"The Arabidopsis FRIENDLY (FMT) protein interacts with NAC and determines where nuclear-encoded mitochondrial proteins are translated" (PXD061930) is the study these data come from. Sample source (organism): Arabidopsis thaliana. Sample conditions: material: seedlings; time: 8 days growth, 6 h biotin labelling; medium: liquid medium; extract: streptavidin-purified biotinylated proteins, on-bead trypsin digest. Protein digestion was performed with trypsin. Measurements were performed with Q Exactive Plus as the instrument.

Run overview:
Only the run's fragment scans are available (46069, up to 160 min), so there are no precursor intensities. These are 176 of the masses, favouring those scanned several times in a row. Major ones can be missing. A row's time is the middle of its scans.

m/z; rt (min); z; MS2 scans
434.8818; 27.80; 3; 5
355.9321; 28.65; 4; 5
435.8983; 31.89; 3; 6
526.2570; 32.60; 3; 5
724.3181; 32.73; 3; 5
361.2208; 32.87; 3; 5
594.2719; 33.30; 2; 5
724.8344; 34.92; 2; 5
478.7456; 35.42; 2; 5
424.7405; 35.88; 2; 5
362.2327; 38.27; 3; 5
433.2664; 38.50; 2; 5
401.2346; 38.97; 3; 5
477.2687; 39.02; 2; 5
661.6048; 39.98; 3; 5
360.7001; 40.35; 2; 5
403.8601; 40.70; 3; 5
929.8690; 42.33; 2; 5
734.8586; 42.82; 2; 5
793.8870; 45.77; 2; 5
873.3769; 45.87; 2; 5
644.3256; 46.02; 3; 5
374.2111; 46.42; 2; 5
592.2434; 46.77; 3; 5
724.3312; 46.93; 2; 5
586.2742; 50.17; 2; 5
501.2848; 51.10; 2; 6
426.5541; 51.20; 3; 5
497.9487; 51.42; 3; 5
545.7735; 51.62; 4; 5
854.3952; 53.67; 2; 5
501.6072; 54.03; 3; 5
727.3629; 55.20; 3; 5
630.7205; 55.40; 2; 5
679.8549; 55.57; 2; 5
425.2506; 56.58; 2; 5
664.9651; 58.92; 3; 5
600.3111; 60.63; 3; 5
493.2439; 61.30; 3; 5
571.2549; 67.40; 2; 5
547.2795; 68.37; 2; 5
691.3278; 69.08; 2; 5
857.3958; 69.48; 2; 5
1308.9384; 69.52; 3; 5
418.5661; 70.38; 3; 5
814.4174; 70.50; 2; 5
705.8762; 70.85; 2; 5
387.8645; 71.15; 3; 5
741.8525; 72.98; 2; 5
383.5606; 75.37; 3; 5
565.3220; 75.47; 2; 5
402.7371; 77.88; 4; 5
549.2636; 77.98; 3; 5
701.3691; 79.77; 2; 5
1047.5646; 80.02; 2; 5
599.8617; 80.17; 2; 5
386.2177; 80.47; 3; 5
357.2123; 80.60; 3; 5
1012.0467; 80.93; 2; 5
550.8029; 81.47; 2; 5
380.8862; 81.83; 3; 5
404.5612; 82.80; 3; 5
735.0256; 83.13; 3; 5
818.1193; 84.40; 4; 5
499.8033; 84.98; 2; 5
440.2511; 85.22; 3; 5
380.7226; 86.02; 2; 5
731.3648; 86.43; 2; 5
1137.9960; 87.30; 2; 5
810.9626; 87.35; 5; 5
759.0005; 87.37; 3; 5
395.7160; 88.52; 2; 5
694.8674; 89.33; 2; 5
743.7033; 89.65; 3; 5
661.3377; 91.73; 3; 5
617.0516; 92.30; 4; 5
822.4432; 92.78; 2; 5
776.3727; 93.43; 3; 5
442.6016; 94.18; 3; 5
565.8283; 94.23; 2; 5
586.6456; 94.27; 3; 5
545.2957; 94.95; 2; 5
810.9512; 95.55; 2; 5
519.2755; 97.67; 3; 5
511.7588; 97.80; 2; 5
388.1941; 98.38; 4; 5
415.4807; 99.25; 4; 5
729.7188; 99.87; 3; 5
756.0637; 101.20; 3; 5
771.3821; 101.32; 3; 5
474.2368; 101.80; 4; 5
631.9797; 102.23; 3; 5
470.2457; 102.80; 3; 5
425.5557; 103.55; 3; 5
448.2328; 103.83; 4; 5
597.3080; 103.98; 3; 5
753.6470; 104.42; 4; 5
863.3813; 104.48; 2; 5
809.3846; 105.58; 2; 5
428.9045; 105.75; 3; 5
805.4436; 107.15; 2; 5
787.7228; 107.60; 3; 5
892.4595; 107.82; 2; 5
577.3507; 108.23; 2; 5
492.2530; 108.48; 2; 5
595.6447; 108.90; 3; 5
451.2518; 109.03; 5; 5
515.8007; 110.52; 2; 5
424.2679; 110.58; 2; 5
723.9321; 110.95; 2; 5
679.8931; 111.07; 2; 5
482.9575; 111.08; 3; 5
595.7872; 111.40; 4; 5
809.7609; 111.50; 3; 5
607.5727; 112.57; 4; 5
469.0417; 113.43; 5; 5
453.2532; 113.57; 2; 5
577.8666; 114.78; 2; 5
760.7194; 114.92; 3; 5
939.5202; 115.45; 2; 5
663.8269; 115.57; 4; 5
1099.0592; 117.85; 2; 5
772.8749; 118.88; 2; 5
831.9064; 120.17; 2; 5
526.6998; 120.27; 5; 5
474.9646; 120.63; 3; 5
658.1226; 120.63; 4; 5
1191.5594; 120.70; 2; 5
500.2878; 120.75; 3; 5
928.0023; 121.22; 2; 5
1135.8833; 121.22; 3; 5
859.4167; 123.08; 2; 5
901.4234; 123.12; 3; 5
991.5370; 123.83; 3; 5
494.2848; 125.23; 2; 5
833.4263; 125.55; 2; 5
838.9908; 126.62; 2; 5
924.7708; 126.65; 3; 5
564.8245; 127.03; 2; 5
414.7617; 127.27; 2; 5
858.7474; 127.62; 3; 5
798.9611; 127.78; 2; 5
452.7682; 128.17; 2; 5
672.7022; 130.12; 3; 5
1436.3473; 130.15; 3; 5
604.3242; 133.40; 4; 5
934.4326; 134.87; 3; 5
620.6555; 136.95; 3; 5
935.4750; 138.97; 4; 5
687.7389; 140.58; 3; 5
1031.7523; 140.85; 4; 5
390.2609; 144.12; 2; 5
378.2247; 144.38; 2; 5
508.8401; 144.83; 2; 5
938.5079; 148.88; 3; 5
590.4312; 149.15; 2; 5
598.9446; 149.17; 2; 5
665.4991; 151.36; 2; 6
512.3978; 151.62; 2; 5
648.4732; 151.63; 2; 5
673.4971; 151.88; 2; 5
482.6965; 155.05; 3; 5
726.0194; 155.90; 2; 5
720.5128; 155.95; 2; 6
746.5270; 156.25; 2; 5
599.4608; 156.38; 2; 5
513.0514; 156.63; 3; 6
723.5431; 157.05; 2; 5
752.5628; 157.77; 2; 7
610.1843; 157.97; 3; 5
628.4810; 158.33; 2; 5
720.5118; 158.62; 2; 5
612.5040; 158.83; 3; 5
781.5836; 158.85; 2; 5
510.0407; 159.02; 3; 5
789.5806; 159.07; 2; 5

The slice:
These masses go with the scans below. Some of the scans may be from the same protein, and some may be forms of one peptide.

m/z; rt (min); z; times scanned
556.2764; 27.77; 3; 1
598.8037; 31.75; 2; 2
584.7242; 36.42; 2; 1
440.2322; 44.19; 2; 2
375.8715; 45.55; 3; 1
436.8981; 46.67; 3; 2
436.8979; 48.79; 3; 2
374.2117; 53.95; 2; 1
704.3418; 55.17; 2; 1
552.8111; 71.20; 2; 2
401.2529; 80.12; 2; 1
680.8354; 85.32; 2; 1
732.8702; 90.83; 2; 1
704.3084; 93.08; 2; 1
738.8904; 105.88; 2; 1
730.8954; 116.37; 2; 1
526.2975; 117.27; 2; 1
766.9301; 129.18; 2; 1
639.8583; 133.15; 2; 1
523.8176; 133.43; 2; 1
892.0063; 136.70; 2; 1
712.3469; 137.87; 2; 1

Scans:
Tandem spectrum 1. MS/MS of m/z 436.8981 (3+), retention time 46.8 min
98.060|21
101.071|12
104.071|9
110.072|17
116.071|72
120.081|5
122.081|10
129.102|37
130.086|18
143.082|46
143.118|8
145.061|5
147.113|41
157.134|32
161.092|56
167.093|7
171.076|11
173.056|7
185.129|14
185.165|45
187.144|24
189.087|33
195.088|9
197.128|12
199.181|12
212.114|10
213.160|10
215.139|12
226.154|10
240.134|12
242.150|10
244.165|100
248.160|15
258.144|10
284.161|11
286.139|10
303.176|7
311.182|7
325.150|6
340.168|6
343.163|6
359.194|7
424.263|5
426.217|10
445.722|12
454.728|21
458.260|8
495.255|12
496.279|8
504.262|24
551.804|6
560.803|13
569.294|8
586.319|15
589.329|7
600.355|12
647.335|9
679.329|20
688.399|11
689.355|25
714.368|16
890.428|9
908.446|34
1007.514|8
Annotation: 147.113 (y1), 426.217 (y7++), 1007.514 (y8), 504.262 (y8++), 129.102 (y1-H2O), 130.086 (y1-NH3), 495.255 (y8-H2O++), 284.161 (b3-H2O), 569.294 (b5-H2O), 120.081 (Imm-F)
Candidates:
  TTVRQ[+0.9840]IEDAFK, possible, 50%
Source protein: V-type proton ATPase subunit F (VHA-F, Q9ZQX4), if the peptide is right

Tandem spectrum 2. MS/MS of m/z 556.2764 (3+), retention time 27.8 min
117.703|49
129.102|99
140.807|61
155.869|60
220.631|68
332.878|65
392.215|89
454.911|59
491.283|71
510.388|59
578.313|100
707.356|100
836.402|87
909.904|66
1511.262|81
Annotation: 392.215 (y4), 491.283 (y5), 578.313 (y6), 707.356 (y7), 836.402 (y8), 129.102 (b2++)
Candidates:
  KKQEESTEESVGTSK, probable, 90%
Source protein: SIN-like family protein (At5g49530, Q9FGZ3)

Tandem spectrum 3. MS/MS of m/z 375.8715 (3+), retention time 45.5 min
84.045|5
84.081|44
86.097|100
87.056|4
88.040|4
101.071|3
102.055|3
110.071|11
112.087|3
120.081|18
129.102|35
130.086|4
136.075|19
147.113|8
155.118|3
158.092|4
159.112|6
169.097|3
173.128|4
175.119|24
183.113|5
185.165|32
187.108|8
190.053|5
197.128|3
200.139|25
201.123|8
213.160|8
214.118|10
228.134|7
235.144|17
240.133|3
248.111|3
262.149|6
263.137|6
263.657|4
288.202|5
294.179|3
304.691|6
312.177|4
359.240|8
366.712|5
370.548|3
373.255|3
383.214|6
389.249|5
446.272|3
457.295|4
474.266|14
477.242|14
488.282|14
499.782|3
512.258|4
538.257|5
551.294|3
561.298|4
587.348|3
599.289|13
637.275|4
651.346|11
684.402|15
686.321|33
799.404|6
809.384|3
Annotation: 175.119 (y1), 312.177 (y2), 383.214 (y3), 512.258 (y4), 599.289 (y5), 686.321 (y6), 799.404 (y7), 213.160 (b2), 158.092 (y1-NH3), 185.165 (a2), 84.045 (Imm-E-H2O), 86.097 (Imm-L/I), 87.056 (Imm-N), 102.055 (Imm-E), 110.071 (Imm-H), 112.087 (Imm-R-NH3)
Candidates:
  IVNLSSEAHR, confident, 99%
Source protein: Short-chain dehydrogenase TIC 32, chloroplastic (TIC32, A2RVM0)

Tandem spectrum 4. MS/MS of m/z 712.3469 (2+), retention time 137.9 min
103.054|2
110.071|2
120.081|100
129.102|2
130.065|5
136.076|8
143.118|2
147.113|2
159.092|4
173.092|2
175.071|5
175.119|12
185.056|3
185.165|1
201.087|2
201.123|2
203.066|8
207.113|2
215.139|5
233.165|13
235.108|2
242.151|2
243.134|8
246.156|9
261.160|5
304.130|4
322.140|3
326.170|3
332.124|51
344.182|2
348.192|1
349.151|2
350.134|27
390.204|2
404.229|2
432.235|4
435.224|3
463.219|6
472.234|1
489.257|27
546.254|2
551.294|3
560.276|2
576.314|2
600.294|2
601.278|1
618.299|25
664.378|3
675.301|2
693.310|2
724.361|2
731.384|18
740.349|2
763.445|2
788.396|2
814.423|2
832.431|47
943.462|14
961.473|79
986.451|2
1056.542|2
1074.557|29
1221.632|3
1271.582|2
Annotation: 175.119 (y1), 731.384 (y6), 832.431 (y7), 961.473 (y8), 1074.557 (y9), 350.134 (b3), 463.219 (b4), 693.310 (b6), 814.423 (y7-H2O), 943.462 (y8-H2O), 472.234 (y8-H2O++), 1056.542 (y9-H2O), 332.124 (b3-H2O), 675.301 (b6-H2O), 322.140 (a3), 435.224 (a4), 215.139 (int(IE-CO)), 243.134 (int(IE)), 326.170 (int(IET-H2O)), 344.182 (int(IET)), 136.076 (Imm-Y)
Candidates:
  EYGIETNSQNLR, probable, 90%
Source protein: DNA mismatch repair protein MSH2 (AT9943_LOCUS11399, A0A7G2ELM2)

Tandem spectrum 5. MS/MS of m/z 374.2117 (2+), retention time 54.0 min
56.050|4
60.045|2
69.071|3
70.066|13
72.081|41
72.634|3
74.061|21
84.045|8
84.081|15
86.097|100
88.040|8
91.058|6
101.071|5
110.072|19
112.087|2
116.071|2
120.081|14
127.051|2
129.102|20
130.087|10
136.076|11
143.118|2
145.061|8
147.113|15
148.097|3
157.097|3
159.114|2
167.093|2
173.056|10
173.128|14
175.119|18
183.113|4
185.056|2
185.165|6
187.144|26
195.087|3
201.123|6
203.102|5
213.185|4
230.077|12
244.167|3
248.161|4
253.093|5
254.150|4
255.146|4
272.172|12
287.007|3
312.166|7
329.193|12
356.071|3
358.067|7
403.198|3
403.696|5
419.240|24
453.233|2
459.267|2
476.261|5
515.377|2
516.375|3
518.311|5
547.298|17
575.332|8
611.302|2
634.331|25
Annotation: 175.119 (y1), 329.193 (y3), 476.261 (y4), 547.298 (y5), 634.331 (y6), 201.123 (b2), 312.166 (y3-NH3), 183.113 (b2-H2O), 254.150 (b3-H2O), 173.128 (a2), 244.167 (a3), 403.198 (int(SAFP)), 60.045 (Imm-S), 70.066 (Imm-P), 86.097 (Imm-L/I), 112.087 (Imm-R-NH3), 120.081 (Imm-F)
Candidates:
  ISAFPGR, probable, 95%
Source protein: AT5g01210/F7J8_190 (At5g01210, Q9LFB5)

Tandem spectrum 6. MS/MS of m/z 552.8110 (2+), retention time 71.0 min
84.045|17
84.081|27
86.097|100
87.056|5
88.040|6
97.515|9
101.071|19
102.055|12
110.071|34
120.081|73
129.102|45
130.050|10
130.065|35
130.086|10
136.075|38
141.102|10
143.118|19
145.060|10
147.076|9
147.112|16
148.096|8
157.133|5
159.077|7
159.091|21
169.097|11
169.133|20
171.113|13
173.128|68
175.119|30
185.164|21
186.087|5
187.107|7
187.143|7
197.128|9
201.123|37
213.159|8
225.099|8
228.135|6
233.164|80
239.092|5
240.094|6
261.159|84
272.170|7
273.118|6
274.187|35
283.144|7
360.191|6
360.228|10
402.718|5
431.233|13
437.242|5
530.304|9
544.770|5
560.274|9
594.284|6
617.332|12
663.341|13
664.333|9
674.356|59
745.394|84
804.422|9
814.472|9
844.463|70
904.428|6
Annotation: 175.119 (y1), 431.233 (y4), 530.304 (y5), 617.332 (y6), 674.356 (y7), 745.394 (y8), 844.463 (y9), 261.159 (b2), 360.228 (b3), 233.164 (a2), 143.118 (int(VA-CO)), 145.060 (int(GS)), 169.097 (int(SV-H2O)), 171.113 (int(VA)), 185.164 (int(LV-CO)), 186.087 (int(AN)), 187.107 (int(SV)), 213.159 (int(LV)), 228.135 (int(VAG)), 86.097 (Imm-L/I), 87.056 (Imm-N), 120.081 (Imm-F)
Candidates:
  FLVAGSVAANR, confident, 99%
Source protein: Similarity to chromosome condensation protein (Q9FHQ7)

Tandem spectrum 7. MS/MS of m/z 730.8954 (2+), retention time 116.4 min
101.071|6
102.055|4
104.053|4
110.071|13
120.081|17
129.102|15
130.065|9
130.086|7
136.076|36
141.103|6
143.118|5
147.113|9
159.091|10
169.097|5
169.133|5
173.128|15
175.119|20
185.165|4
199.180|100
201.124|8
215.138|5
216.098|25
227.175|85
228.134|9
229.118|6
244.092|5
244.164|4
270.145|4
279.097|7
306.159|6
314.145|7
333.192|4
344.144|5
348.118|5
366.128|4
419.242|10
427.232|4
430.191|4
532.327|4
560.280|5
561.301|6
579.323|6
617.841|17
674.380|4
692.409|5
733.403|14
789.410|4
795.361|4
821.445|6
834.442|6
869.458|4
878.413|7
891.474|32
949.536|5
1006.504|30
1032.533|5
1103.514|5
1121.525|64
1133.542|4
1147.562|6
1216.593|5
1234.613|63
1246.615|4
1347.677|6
Annotation: 175.119 (y1), 306.159 (y2), 419.242 (y3), 532.327 (y4), 733.403 (y6), 834.442 (y7), 891.474 (y8), 1006.504 (y9), 1121.525 (y10), 1234.613 (y11), 1347.677 (y12), 227.175 (b2), 1103.514 (y10-H2O), 1216.593 (y11-H2O), 199.180 (a2), 201.124 (int(LD-CO)), 228.134 (int(NI)), 229.118 (int(LD)), 344.144 (int(LDD)), 104.053 (Imm-M)
Candidates:
  ILLDDGTSNILMR, confident, 99%
Source protein: Transducin/WD40 repeat-like superfamily protein (TWD40-2, F4KIH8)

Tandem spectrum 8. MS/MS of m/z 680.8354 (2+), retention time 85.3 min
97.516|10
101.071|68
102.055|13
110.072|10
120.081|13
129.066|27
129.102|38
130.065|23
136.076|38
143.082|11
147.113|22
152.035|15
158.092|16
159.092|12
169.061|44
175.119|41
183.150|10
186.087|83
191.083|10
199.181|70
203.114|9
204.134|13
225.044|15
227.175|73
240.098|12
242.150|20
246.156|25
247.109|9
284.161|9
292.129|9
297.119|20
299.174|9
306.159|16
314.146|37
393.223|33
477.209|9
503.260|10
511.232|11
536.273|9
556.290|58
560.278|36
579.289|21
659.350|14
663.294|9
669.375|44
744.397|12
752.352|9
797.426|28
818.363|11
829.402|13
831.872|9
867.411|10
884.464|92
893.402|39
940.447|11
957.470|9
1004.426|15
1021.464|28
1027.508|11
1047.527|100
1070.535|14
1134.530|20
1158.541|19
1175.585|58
Annotation: 175.119 (y1), 246.156 (y2), 393.223 (y3), 556.290 (y4), 669.375 (y5), 797.426 (y6), 884.464 (y7), 1047.527 (y8), 1175.585 (y9), 186.087 (b2), 314.146 (b3), 477.209 (b4), 579.289 (y9-H2O++), 169.061 (b2-NH3), 297.119 (b3-NH3), 158.092 (a2), 242.150 (int(QI)), 292.129 (int(QY)), 101.071 (Imm-Q), 120.081 (Imm-F), 136.076 (Imm-Y)
Candidates:
  GQQYSQIYFAR, confident, 99%
Source protein: DNA polymerase delta small subunit (POLD2, O48520)

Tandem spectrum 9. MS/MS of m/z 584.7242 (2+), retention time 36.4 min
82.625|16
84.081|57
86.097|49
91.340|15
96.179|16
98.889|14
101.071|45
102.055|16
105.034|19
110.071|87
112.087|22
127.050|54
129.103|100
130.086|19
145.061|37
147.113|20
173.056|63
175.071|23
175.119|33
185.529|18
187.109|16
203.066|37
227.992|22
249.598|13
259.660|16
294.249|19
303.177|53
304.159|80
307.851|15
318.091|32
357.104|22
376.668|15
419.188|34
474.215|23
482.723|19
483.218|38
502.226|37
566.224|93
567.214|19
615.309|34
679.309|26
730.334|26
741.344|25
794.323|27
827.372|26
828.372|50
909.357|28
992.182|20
Annotation: 175.119 (y1), 304.159 (y2), 419.188 (y3), 566.224 (y4), 679.309 (y5), 909.357 (y7), 173.056 (b2), 502.226 (y4-CH4SO), 615.309 (y5-CH4SO), 730.334 (y6-CH4SO), 357.104 (b4-H2O), 145.061 (a2), 318.091 (int(DSD)), 86.097 (Imm-L/I), 102.055 (Imm-E), 112.087 (Imm-R-NH3)
Candidates:
  GDSDDIM[+15.9949]DER, confident, 99%
Source protein: Transducin/WD40 repeat-like superfamily protein (TWD40-2, F4KIH8)

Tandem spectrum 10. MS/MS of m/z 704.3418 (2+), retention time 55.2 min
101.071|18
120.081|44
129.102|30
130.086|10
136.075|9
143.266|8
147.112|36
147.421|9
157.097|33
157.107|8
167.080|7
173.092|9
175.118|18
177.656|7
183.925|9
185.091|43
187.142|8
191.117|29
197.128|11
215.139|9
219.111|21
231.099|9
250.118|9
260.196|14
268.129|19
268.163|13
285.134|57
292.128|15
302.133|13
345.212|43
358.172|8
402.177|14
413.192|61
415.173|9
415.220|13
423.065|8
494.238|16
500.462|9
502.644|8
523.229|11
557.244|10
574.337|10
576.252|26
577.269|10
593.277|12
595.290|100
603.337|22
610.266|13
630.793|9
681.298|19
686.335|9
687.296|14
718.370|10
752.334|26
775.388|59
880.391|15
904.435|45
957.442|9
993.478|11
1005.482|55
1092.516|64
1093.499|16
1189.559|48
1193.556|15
Annotation: 147.112 (y1), 260.196 (y2), 603.337 (y5), 718.370 (y6), 775.388 (y7), 904.435 (y8), 1005.482 (y9), 1092.516 (y10), 1189.559 (y11), 595.290 (y11++), 219.111 (b2), 129.102 (y1-H2O), 130.086 (y1-NH3), 494.238 (y9-H2O++), 191.117 (a2), 157.097 (int(PS-CO)), 167.080 (int(PS-H2O)), 185.091 (int(PS)), 231.099 (int(TE)), 101.071 (Imm-Q), 120.081 (Imm-F)
Candidates:
  FAPSTEGDSQQLK, confident, 99%
Source protein: Putative E3 ubiquitin-protein ligase XBAT35 (XBAT35, Q4FE47)

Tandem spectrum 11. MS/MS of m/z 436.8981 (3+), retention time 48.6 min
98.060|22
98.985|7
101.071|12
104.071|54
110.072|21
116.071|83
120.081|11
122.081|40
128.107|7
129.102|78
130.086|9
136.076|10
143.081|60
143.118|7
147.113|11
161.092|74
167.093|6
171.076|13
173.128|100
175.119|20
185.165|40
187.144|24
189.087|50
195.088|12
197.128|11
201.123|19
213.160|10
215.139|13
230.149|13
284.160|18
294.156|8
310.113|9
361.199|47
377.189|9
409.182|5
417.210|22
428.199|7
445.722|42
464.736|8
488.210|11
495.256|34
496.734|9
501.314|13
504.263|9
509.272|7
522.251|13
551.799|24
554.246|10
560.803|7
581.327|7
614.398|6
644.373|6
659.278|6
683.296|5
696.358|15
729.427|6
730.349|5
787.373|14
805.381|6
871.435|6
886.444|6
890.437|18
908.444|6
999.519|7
Annotation: 147.113 (y1), 504.263 (y8++), 294.156 (b5++), 129.102 (y1-H2O), 130.086 (y1-NH3), 417.210 (y7-H2O++), 495.256 (y8-H2O++), 284.160 (b3-H2O), 120.081 (Imm-F)
Candidates:
  TTVRQ[+0.9840]IEDAFK, unlikely, 30%
Source protein: V-type proton ATPase subunit F (VHA-F, Q9ZQX4), if the peptide is right

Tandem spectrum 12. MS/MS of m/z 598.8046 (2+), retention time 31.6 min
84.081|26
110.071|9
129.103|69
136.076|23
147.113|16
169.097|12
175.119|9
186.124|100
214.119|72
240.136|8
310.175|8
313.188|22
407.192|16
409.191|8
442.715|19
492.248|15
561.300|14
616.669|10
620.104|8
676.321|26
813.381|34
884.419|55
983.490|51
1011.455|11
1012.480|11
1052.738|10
Annotation: 175.119 (y1), 561.300 (y5), 676.321 (y6), 813.381 (y7), 407.192 (y7++), 884.419 (y8), 442.715 (y8++), 983.490 (y9), 492.248 (y9++), 214.119 (b2), 313.188 (b3), 186.124 (a2), 110.071 (Imm-H)
Candidates:
  NVVAHDDATVR, confident, 99%
Source protein: AT5g01210/F7J8_190 (At5g01210, Q9LFB5)

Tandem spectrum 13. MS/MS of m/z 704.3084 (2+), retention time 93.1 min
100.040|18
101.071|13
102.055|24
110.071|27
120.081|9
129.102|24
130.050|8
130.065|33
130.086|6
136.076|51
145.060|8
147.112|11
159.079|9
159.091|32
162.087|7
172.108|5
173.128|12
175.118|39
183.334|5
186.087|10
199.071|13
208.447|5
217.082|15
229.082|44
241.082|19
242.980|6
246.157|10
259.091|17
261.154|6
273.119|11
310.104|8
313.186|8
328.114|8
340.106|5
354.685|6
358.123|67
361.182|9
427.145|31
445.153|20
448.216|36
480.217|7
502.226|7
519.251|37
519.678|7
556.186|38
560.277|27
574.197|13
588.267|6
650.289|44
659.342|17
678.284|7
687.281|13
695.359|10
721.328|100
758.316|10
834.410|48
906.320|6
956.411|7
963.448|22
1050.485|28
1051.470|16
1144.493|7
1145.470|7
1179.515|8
Annotation: 175.118 (y1), 361.182 (y3), 448.216 (y4), 519.251 (y5), 650.289 (y6), 721.328 (y7), 834.410 (y8), 963.448 (y9), 1050.485 (y10), 100.040 (b1), 229.082 (b2), 358.123 (b3), 445.153 (b4), 574.197 (b5), 687.281 (b6), 758.316 (b7), 273.119 (y2-NH3), 502.226 (y5-NH3), 427.145 (b4-H2O), 556.186 (b5-H2O), 199.071 (int(ES-H2O)), 217.082 (int(ES)), 241.082 (int(EE-H2O)), 259.091 (int(EE)), 102.055 (Imm-E)
Candidates:
  [+42.0106]-GEESEIAMASADR, confident, 99%
Source protein: Similarity to chromosome condensation protein (Q9FHQ7)

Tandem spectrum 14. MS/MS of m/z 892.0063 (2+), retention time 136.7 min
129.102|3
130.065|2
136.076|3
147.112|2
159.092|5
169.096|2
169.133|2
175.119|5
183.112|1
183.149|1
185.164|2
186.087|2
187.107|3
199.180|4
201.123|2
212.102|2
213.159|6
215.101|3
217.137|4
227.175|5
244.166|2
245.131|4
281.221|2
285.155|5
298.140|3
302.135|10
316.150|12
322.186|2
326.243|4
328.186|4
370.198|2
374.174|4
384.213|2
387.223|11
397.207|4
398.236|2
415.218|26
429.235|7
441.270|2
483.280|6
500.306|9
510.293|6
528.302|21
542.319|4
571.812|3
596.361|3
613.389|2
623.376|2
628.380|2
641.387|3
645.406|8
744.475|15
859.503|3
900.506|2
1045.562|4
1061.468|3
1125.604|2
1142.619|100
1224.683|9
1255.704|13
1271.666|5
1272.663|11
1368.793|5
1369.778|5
Annotation: 175.119 (y1), 322.186 (y2), 645.406 (y5), 744.475 (y6), 859.503 (y7), 1045.562 (y9), 1142.619 (y10), 571.812 (y10++), 1255.704 (y11), 1368.793 (y12), 201.123 (b2), 316.150 (b3), 415.218 (b4), 528.302 (b5), 641.387 (b6), 628.380 (y5-NH3), 183.112 (b2-H2O), 298.140 (b3-H2O), 397.207 (b4-H2O), 510.293 (b5-H2O), 623.376 (b6-H2O), 387.223 (a4), 500.306 (a5), 613.389 (a6), 185.164 (int(VL-CO)), 187.107 (int(DV-CO)), 199.180 (int(LL-CO)), 213.159 (int(VL)), 215.101 (int(DV)), 227.175 (int(LL)), 302.135 (int(SDV)), 326.243 (int(VLL)), 328.186 (int(DVL)), 441.270 (int(DVLL))
Candidates:
  LSDVLLPGEDVPLLFR, confident, 99%
Source protein: AT5g01210/F7J8_190 (At5g01210, Q9LFB5)

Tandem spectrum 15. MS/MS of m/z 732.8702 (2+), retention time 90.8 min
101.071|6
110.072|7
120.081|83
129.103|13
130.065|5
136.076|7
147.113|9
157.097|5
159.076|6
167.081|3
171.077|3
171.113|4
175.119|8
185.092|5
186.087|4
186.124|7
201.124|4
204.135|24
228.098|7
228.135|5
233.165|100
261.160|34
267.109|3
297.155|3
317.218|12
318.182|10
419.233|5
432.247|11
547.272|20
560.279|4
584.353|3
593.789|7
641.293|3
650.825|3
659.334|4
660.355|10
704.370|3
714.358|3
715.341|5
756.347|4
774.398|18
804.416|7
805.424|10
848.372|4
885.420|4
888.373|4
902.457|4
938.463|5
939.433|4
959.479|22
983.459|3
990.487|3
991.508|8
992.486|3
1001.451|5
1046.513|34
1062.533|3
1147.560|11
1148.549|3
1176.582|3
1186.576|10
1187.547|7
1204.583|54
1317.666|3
Annotation: 147.113 (y1), 204.135 (y2), 317.218 (y3), 432.247 (y4), 547.272 (y5), 660.355 (y6), 774.398 (y7), 902.457 (y8), 959.479 (y9), 1046.513 (y10), 1147.560 (y11), 1204.583 (y12), 1317.666 (y13), 659.334 (y13++), 261.160 (b2), 318.182 (b3), 419.233 (b4), 129.103 (y1-H2O), 186.124 (y2-H2O), 1186.576 (y12-H2O), 1187.547 (y12-NH3), 593.789 (y12-H2O++), 650.825 (y13-NH3++), 233.165 (a2), 159.076 (int(GT)), 171.113 (int(LG)), 186.087 (int(GQ)), 228.135 (int(NI)), 101.071 (Imm-Q), 120.081 (Imm-F)
Candidates:
  FLGTSGQNIDDLGK, confident, 99%
Source protein: DNA polymerase delta small subunit (POLD2, O48520)

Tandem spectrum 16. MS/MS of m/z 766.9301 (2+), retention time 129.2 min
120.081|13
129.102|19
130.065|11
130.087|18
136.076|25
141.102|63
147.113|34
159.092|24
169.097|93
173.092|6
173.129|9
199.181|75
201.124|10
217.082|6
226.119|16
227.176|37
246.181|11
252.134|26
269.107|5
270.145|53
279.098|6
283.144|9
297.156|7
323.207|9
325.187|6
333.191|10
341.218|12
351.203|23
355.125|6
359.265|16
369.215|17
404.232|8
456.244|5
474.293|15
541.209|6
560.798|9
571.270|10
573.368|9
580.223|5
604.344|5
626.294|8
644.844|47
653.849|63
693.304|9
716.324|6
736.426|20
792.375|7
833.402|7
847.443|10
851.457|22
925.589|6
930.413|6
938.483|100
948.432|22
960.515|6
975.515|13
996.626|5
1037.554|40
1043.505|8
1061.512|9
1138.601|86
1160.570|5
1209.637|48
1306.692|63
Annotation: 147.113 (y1), 246.181 (y2), 359.265 (y3), 474.293 (y4), 736.426 (y6), 851.457 (y7), 938.483 (y8), 1037.554 (y9), 1138.601 (y10), 1209.637 (y11), 1306.692 (y12), 653.849 (y12++), 227.176 (b2), 129.102 (y1-H2O), 130.087 (y1-NH3), 560.798 (y10-H2O++), 644.844 (y12-H2O++), 199.181 (a2), 141.102 (int(PA-CO)), 169.097 (int(PA)), 173.092 (int(AT)), 173.129 (int(TV-CO)), 201.124 (int(TV)), 252.134 (int(PAT-H2O)), 270.145 (int(PAT)), 279.098 (int(DY)), 369.215 (int(PATV)), 456.244 (int(PATVS)), 571.270 (int(PATVSD)), 136.076 (Imm-Y)
Candidates:
  ILPATVSDYVDLVK, confident, 99%
Source protein: Similarity to chromosome condensation protein (Q9FHQ7)

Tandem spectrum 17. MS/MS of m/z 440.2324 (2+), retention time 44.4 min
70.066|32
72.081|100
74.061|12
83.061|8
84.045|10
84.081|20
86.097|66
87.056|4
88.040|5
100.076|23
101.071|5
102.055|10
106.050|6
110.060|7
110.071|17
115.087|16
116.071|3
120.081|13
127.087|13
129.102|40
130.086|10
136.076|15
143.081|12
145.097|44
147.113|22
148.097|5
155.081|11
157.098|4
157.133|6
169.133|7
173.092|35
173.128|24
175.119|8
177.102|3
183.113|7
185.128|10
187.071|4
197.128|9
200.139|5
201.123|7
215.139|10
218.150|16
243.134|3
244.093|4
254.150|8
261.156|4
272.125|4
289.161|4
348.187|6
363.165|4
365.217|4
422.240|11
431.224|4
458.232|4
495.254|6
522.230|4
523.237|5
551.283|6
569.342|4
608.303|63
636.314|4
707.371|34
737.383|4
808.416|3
Annotation: 147.113 (y1), 218.150 (y2), 365.217 (y3), 422.240 (y4), 551.283 (y5), 608.303 (y6), 707.371 (y7), 808.416 (y8), 173.092 (b2), 129.102 (y1-H2O), 130.086 (y1-NH3), 200.139 (y2-H2O), 201.123 (y2-NH3), 348.187 (y3-NH3), 155.081 (b2-H2O), 254.150 (b3-H2O), 145.097 (a2), 431.224 (precursor-H2O++), 157.098 (int(VG)), 187.071 (int(GE)), 244.093 (int(GEG)), 72.081 (Imm-V), 74.061 (Imm-T), 84.045 (Imm-E-H2O), 84.081 (Imm-K-NH3), 102.055 (Imm-E), 120.081 (Imm-F)
Candidates:
  ATVGEGFAK, confident, 99%
Source protein: Similarity to chromosome condensation protein (Q9FHQ7)

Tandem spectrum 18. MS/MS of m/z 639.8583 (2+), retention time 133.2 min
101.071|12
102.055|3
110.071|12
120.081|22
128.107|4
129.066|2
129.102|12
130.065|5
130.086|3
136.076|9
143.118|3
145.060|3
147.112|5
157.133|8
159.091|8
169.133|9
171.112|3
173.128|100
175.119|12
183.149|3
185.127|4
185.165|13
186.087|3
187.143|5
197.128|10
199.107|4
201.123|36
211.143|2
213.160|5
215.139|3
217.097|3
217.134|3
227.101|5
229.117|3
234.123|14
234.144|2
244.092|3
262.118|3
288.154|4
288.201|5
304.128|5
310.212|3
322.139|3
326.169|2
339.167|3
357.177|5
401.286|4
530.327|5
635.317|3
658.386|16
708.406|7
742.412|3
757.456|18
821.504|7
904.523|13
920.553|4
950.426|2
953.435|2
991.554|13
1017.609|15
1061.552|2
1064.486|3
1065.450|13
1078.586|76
Annotation: 175.119 (y1), 288.201 (y2), 401.286 (y3), 530.327 (y4), 658.386 (y5), 757.456 (y6), 904.523 (y7), 991.554 (y8), 1078.586 (y9), 201.123 (b2), 288.154 (b3), 1061.552 (y9-NH3), 357.177 (b4-H2O), 173.128 (a2), 304.128 (int(SSF-H2O)), 322.139 (int(SSF)), 101.071 (Imm-Q), 102.055 (Imm-E), 120.081 (Imm-F)
Candidates:
  TVSSFVQELLR, confident, 99%
Source protein: Similarity to chromosome condensation protein (Q9FHQ7)

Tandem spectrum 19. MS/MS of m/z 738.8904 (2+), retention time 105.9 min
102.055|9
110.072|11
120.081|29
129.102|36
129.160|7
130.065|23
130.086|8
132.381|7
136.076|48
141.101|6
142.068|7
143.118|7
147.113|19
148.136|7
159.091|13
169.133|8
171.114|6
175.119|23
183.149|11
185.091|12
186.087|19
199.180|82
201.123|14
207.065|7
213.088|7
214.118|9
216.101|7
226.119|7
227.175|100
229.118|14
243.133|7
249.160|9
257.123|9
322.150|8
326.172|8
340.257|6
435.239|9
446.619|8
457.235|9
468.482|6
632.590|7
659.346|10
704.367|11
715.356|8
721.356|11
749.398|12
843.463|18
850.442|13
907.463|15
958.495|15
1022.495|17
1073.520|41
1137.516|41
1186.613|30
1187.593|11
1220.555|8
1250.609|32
Compared with scan 7, the neutral mass is about 15.99 Da heavier. Recurring here: that scan's b2 and y1. Shifted by that mass: that scan's y2 to 322.150, y3 to 435.239, y6 to 749.398, y7 to 850.442, y8 to 907.463.
Annotation: 175.119 (y1), 322.150 (y2), 435.239 (y3), 749.398 (y6), 850.442 (y7), 907.463 (y8), 1022.495 (y9), 1137.516 (y10), 1250.609 (y11), 227.175 (b2), 340.257 (b3), 843.463 (y8-CH4SO), 958.495 (y9-CH4SO), 1073.520 (y10-CH4SO), 199.180 (a2)
Candidates:
  ILLDDGTSNILM[+15.9949]R, confident, 99%
Source protein: Transducin/WD40 repeat-like superfamily protein (TWD40-2, F4KIH8)

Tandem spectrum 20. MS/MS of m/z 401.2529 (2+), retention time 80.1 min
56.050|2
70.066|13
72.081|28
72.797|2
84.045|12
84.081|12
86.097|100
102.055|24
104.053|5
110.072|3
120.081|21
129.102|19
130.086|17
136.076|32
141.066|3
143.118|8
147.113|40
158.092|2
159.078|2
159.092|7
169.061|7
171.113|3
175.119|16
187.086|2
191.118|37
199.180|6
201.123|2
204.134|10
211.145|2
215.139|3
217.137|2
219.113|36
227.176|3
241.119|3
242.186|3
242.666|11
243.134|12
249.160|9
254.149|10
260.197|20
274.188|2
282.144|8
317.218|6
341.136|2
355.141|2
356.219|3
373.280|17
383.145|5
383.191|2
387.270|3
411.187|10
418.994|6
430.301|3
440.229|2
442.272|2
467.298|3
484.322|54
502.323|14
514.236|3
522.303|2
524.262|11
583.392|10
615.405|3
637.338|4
Annotation: 175.119 (y1), 274.188 (y2), 387.270 (y3), 484.322 (y4), 242.666 (y4++), 583.392 (y5), 219.113 (b2), 158.092 (y1-NH3), 467.298 (y4-NH3), 191.118 (a2), 211.145 (int(PL)), 70.066 (Imm-P), 72.081 (Imm-V), 86.097 (Imm-L/I), 120.081 (Imm-F)
Candidates:
  AFVPLVR, probable, 95%
Source protein: Similarity to chromosome condensation protein (Q9FHQ7)

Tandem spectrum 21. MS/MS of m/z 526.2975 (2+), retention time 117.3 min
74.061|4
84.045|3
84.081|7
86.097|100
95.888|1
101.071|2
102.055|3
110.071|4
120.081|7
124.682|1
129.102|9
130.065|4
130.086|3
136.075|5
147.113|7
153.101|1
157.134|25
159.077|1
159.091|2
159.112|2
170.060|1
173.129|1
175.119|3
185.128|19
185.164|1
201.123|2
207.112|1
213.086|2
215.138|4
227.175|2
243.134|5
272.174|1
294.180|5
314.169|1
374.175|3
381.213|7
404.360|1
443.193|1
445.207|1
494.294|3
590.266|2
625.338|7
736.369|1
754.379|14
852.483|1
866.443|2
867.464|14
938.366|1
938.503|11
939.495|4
Annotation: 147.113 (y1), 294.180 (y2), 381.213 (y3), 494.294 (y4), 625.338 (y5), 754.379 (y6), 867.464 (y7), 938.503 (y8), 185.128 (b2), 129.102 (y1-H2O), 130.086 (y1-NH3), 736.369 (y6-H2O), 157.134 (a2), 173.129 (int(LS-CO)), 201.123 (int(LS)), 215.138 (int(IE-CO)), 243.134 (int(IE)), 314.169 (int(AIE)), 374.175 (int(IEM)), 84.045 (Imm-E-H2O), 84.081 (Imm-K-NH3), 86.097 (Imm-L/I), 102.055 (Imm-E), 120.081 (Imm-F)
Candidates:
  IAIEMLSFK, confident, 99%
Source protein: Similarity to chromosome condensation protein (Q9FHQ7)

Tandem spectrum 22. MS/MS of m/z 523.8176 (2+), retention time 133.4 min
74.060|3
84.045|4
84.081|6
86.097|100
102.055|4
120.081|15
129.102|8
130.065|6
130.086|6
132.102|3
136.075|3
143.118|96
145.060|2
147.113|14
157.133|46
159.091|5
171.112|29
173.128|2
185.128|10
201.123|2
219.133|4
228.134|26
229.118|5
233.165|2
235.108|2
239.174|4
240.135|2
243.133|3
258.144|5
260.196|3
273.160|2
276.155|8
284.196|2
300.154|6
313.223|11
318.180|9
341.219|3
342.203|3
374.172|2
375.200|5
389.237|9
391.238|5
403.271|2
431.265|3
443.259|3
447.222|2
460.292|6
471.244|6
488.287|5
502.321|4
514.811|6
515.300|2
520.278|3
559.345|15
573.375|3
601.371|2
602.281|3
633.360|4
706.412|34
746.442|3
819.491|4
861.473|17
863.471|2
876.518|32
Annotation: 147.113 (y1), 276.155 (y2), 389.237 (y3), 502.321 (y4), 559.345 (y5), 706.412 (y6), 819.491 (y7), 876.518 (y8), 171.112 (b2), 228.134 (b3), 341.219 (b4), 488.287 (b5), 129.102 (y1-H2O), 130.086 (y1-NH3), 258.144 (y2-H2O), 143.118 (a2), 313.223 (a4), 460.292 (a5), 514.811 (precursor-H2O++), 515.300 (precursor-NH3++), 243.133 (int(LE)), 284.196 (int(LGL)), 318.180 (int(GLF)), 375.200 (int(GLFG)), 431.265 (int(LGLF)), 84.045 (Imm-E-H2O), 84.081 (Imm-K-NH3), 86.097 (Imm-L/I), 102.055 (Imm-E), 120.081 (Imm-F)
Candidates:
  GLGLFGLLEK, confident, 99%
Source protein: Similarity to chromosome condensation protein (Q9FHQ7)

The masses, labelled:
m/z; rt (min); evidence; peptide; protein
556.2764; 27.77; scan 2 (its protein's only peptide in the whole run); KKQEESTEESVGTSK; SIN-like family protein (Q9FGZ3) (rests on one peptide)
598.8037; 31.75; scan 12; NVVAHDDATVR; AT5g01210/F7J8_190 (Q9LFB5)
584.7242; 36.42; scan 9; GDSDDIM[+15.9949]DER; TWD40-2
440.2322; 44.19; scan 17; ATVGEGFAK; Similarity to chromosome condensation protein (Q9FHQ7)
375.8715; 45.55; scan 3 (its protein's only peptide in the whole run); IVNLSSEAHR; TIC32 (rests on one peptide)
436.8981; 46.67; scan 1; TTVRQ[+0.9840]IEDAFK (only a guess); VHA-F, if the peptide is right
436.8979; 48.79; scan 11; TTVRQ[+0.9840]IEDAFK (only a guess); VHA-F, if the peptide is right
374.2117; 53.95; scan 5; ISAFPGR; AT5g01210/F7J8_190 (Q9LFB5)
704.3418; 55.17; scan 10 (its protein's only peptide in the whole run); FAPSTEGDSQQLK; XBAT35 (rests on one peptide)
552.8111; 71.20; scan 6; FLVAGSVAANR; Similarity to chromosome condensation protein (Q9FHQ7)
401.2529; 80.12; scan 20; AFVPLVR; Similarity to chromosome condensation protein (Q9FHQ7)
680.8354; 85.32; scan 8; GQQYSQIYFAR; POLD2
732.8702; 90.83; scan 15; FLGTSGQNIDDLGK; POLD2
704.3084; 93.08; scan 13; [+42.0106]-GEESEIAMASADR; Similarity to chromosome condensation protein (Q9FHQ7)
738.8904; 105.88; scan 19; ILLDDGTSNILM[+15.9949]R; TWD40-2
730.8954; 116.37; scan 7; ILLDDGTSNILMR; TWD40-2
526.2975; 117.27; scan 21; IAIEMLSFK; Similarity to chromosome condensation protein (Q9FHQ7)
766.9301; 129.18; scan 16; ILPATVSDYVDLVK; Similarity to chromosome condensation protein (Q9FHQ7)
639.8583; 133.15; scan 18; TVSSFVQELLR; Similarity to chromosome condensation protein (Q9FHQ7)
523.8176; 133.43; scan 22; GLGLFGLLEK; Similarity to chromosome condensation protein (Q9FHQ7)
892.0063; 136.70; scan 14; LSDVLLPGEDVPLLFR; AT5g01210/F7J8_190 (Q9LFB5)
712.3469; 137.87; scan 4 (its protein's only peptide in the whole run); EYGIETNSQNLR; DNA mismatch repair protein MSH2 (A0A7G2ELM2) (rests on one peptide)

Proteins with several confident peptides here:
- Scans 5, 12 and 14: 3 peptides of AT5g01210/F7J8_190 (At5g01210, Q9LFB5). These scans cover residues 109-124, 364-374 and 432-438 of its 475 residues.
- Scans 6, 13, 16, 17, 18, 20, 21 and 22: 8 peptides of Similarity to chromosome condensation protein (Q9FHQ7). These scans cover residues 2-14, 121-131, 413-426, 484-494, 618-627, 730-738, 801-807 and 882-890 of its 1076 residues.
- Scans 7, 9 and 19: 2 peptides of Transducin/WD40 repeat-like superfamily protein (TWD40-2, F4KIH8). These scans cover residues 580-592 and 831-840 of its 1377 residues.
- Scans 8 and 15: 2 peptides of DNA polymerase delta small subunit (POLD2, O48520). These scans cover residues 32-42 and 322-335 of its 440 residues.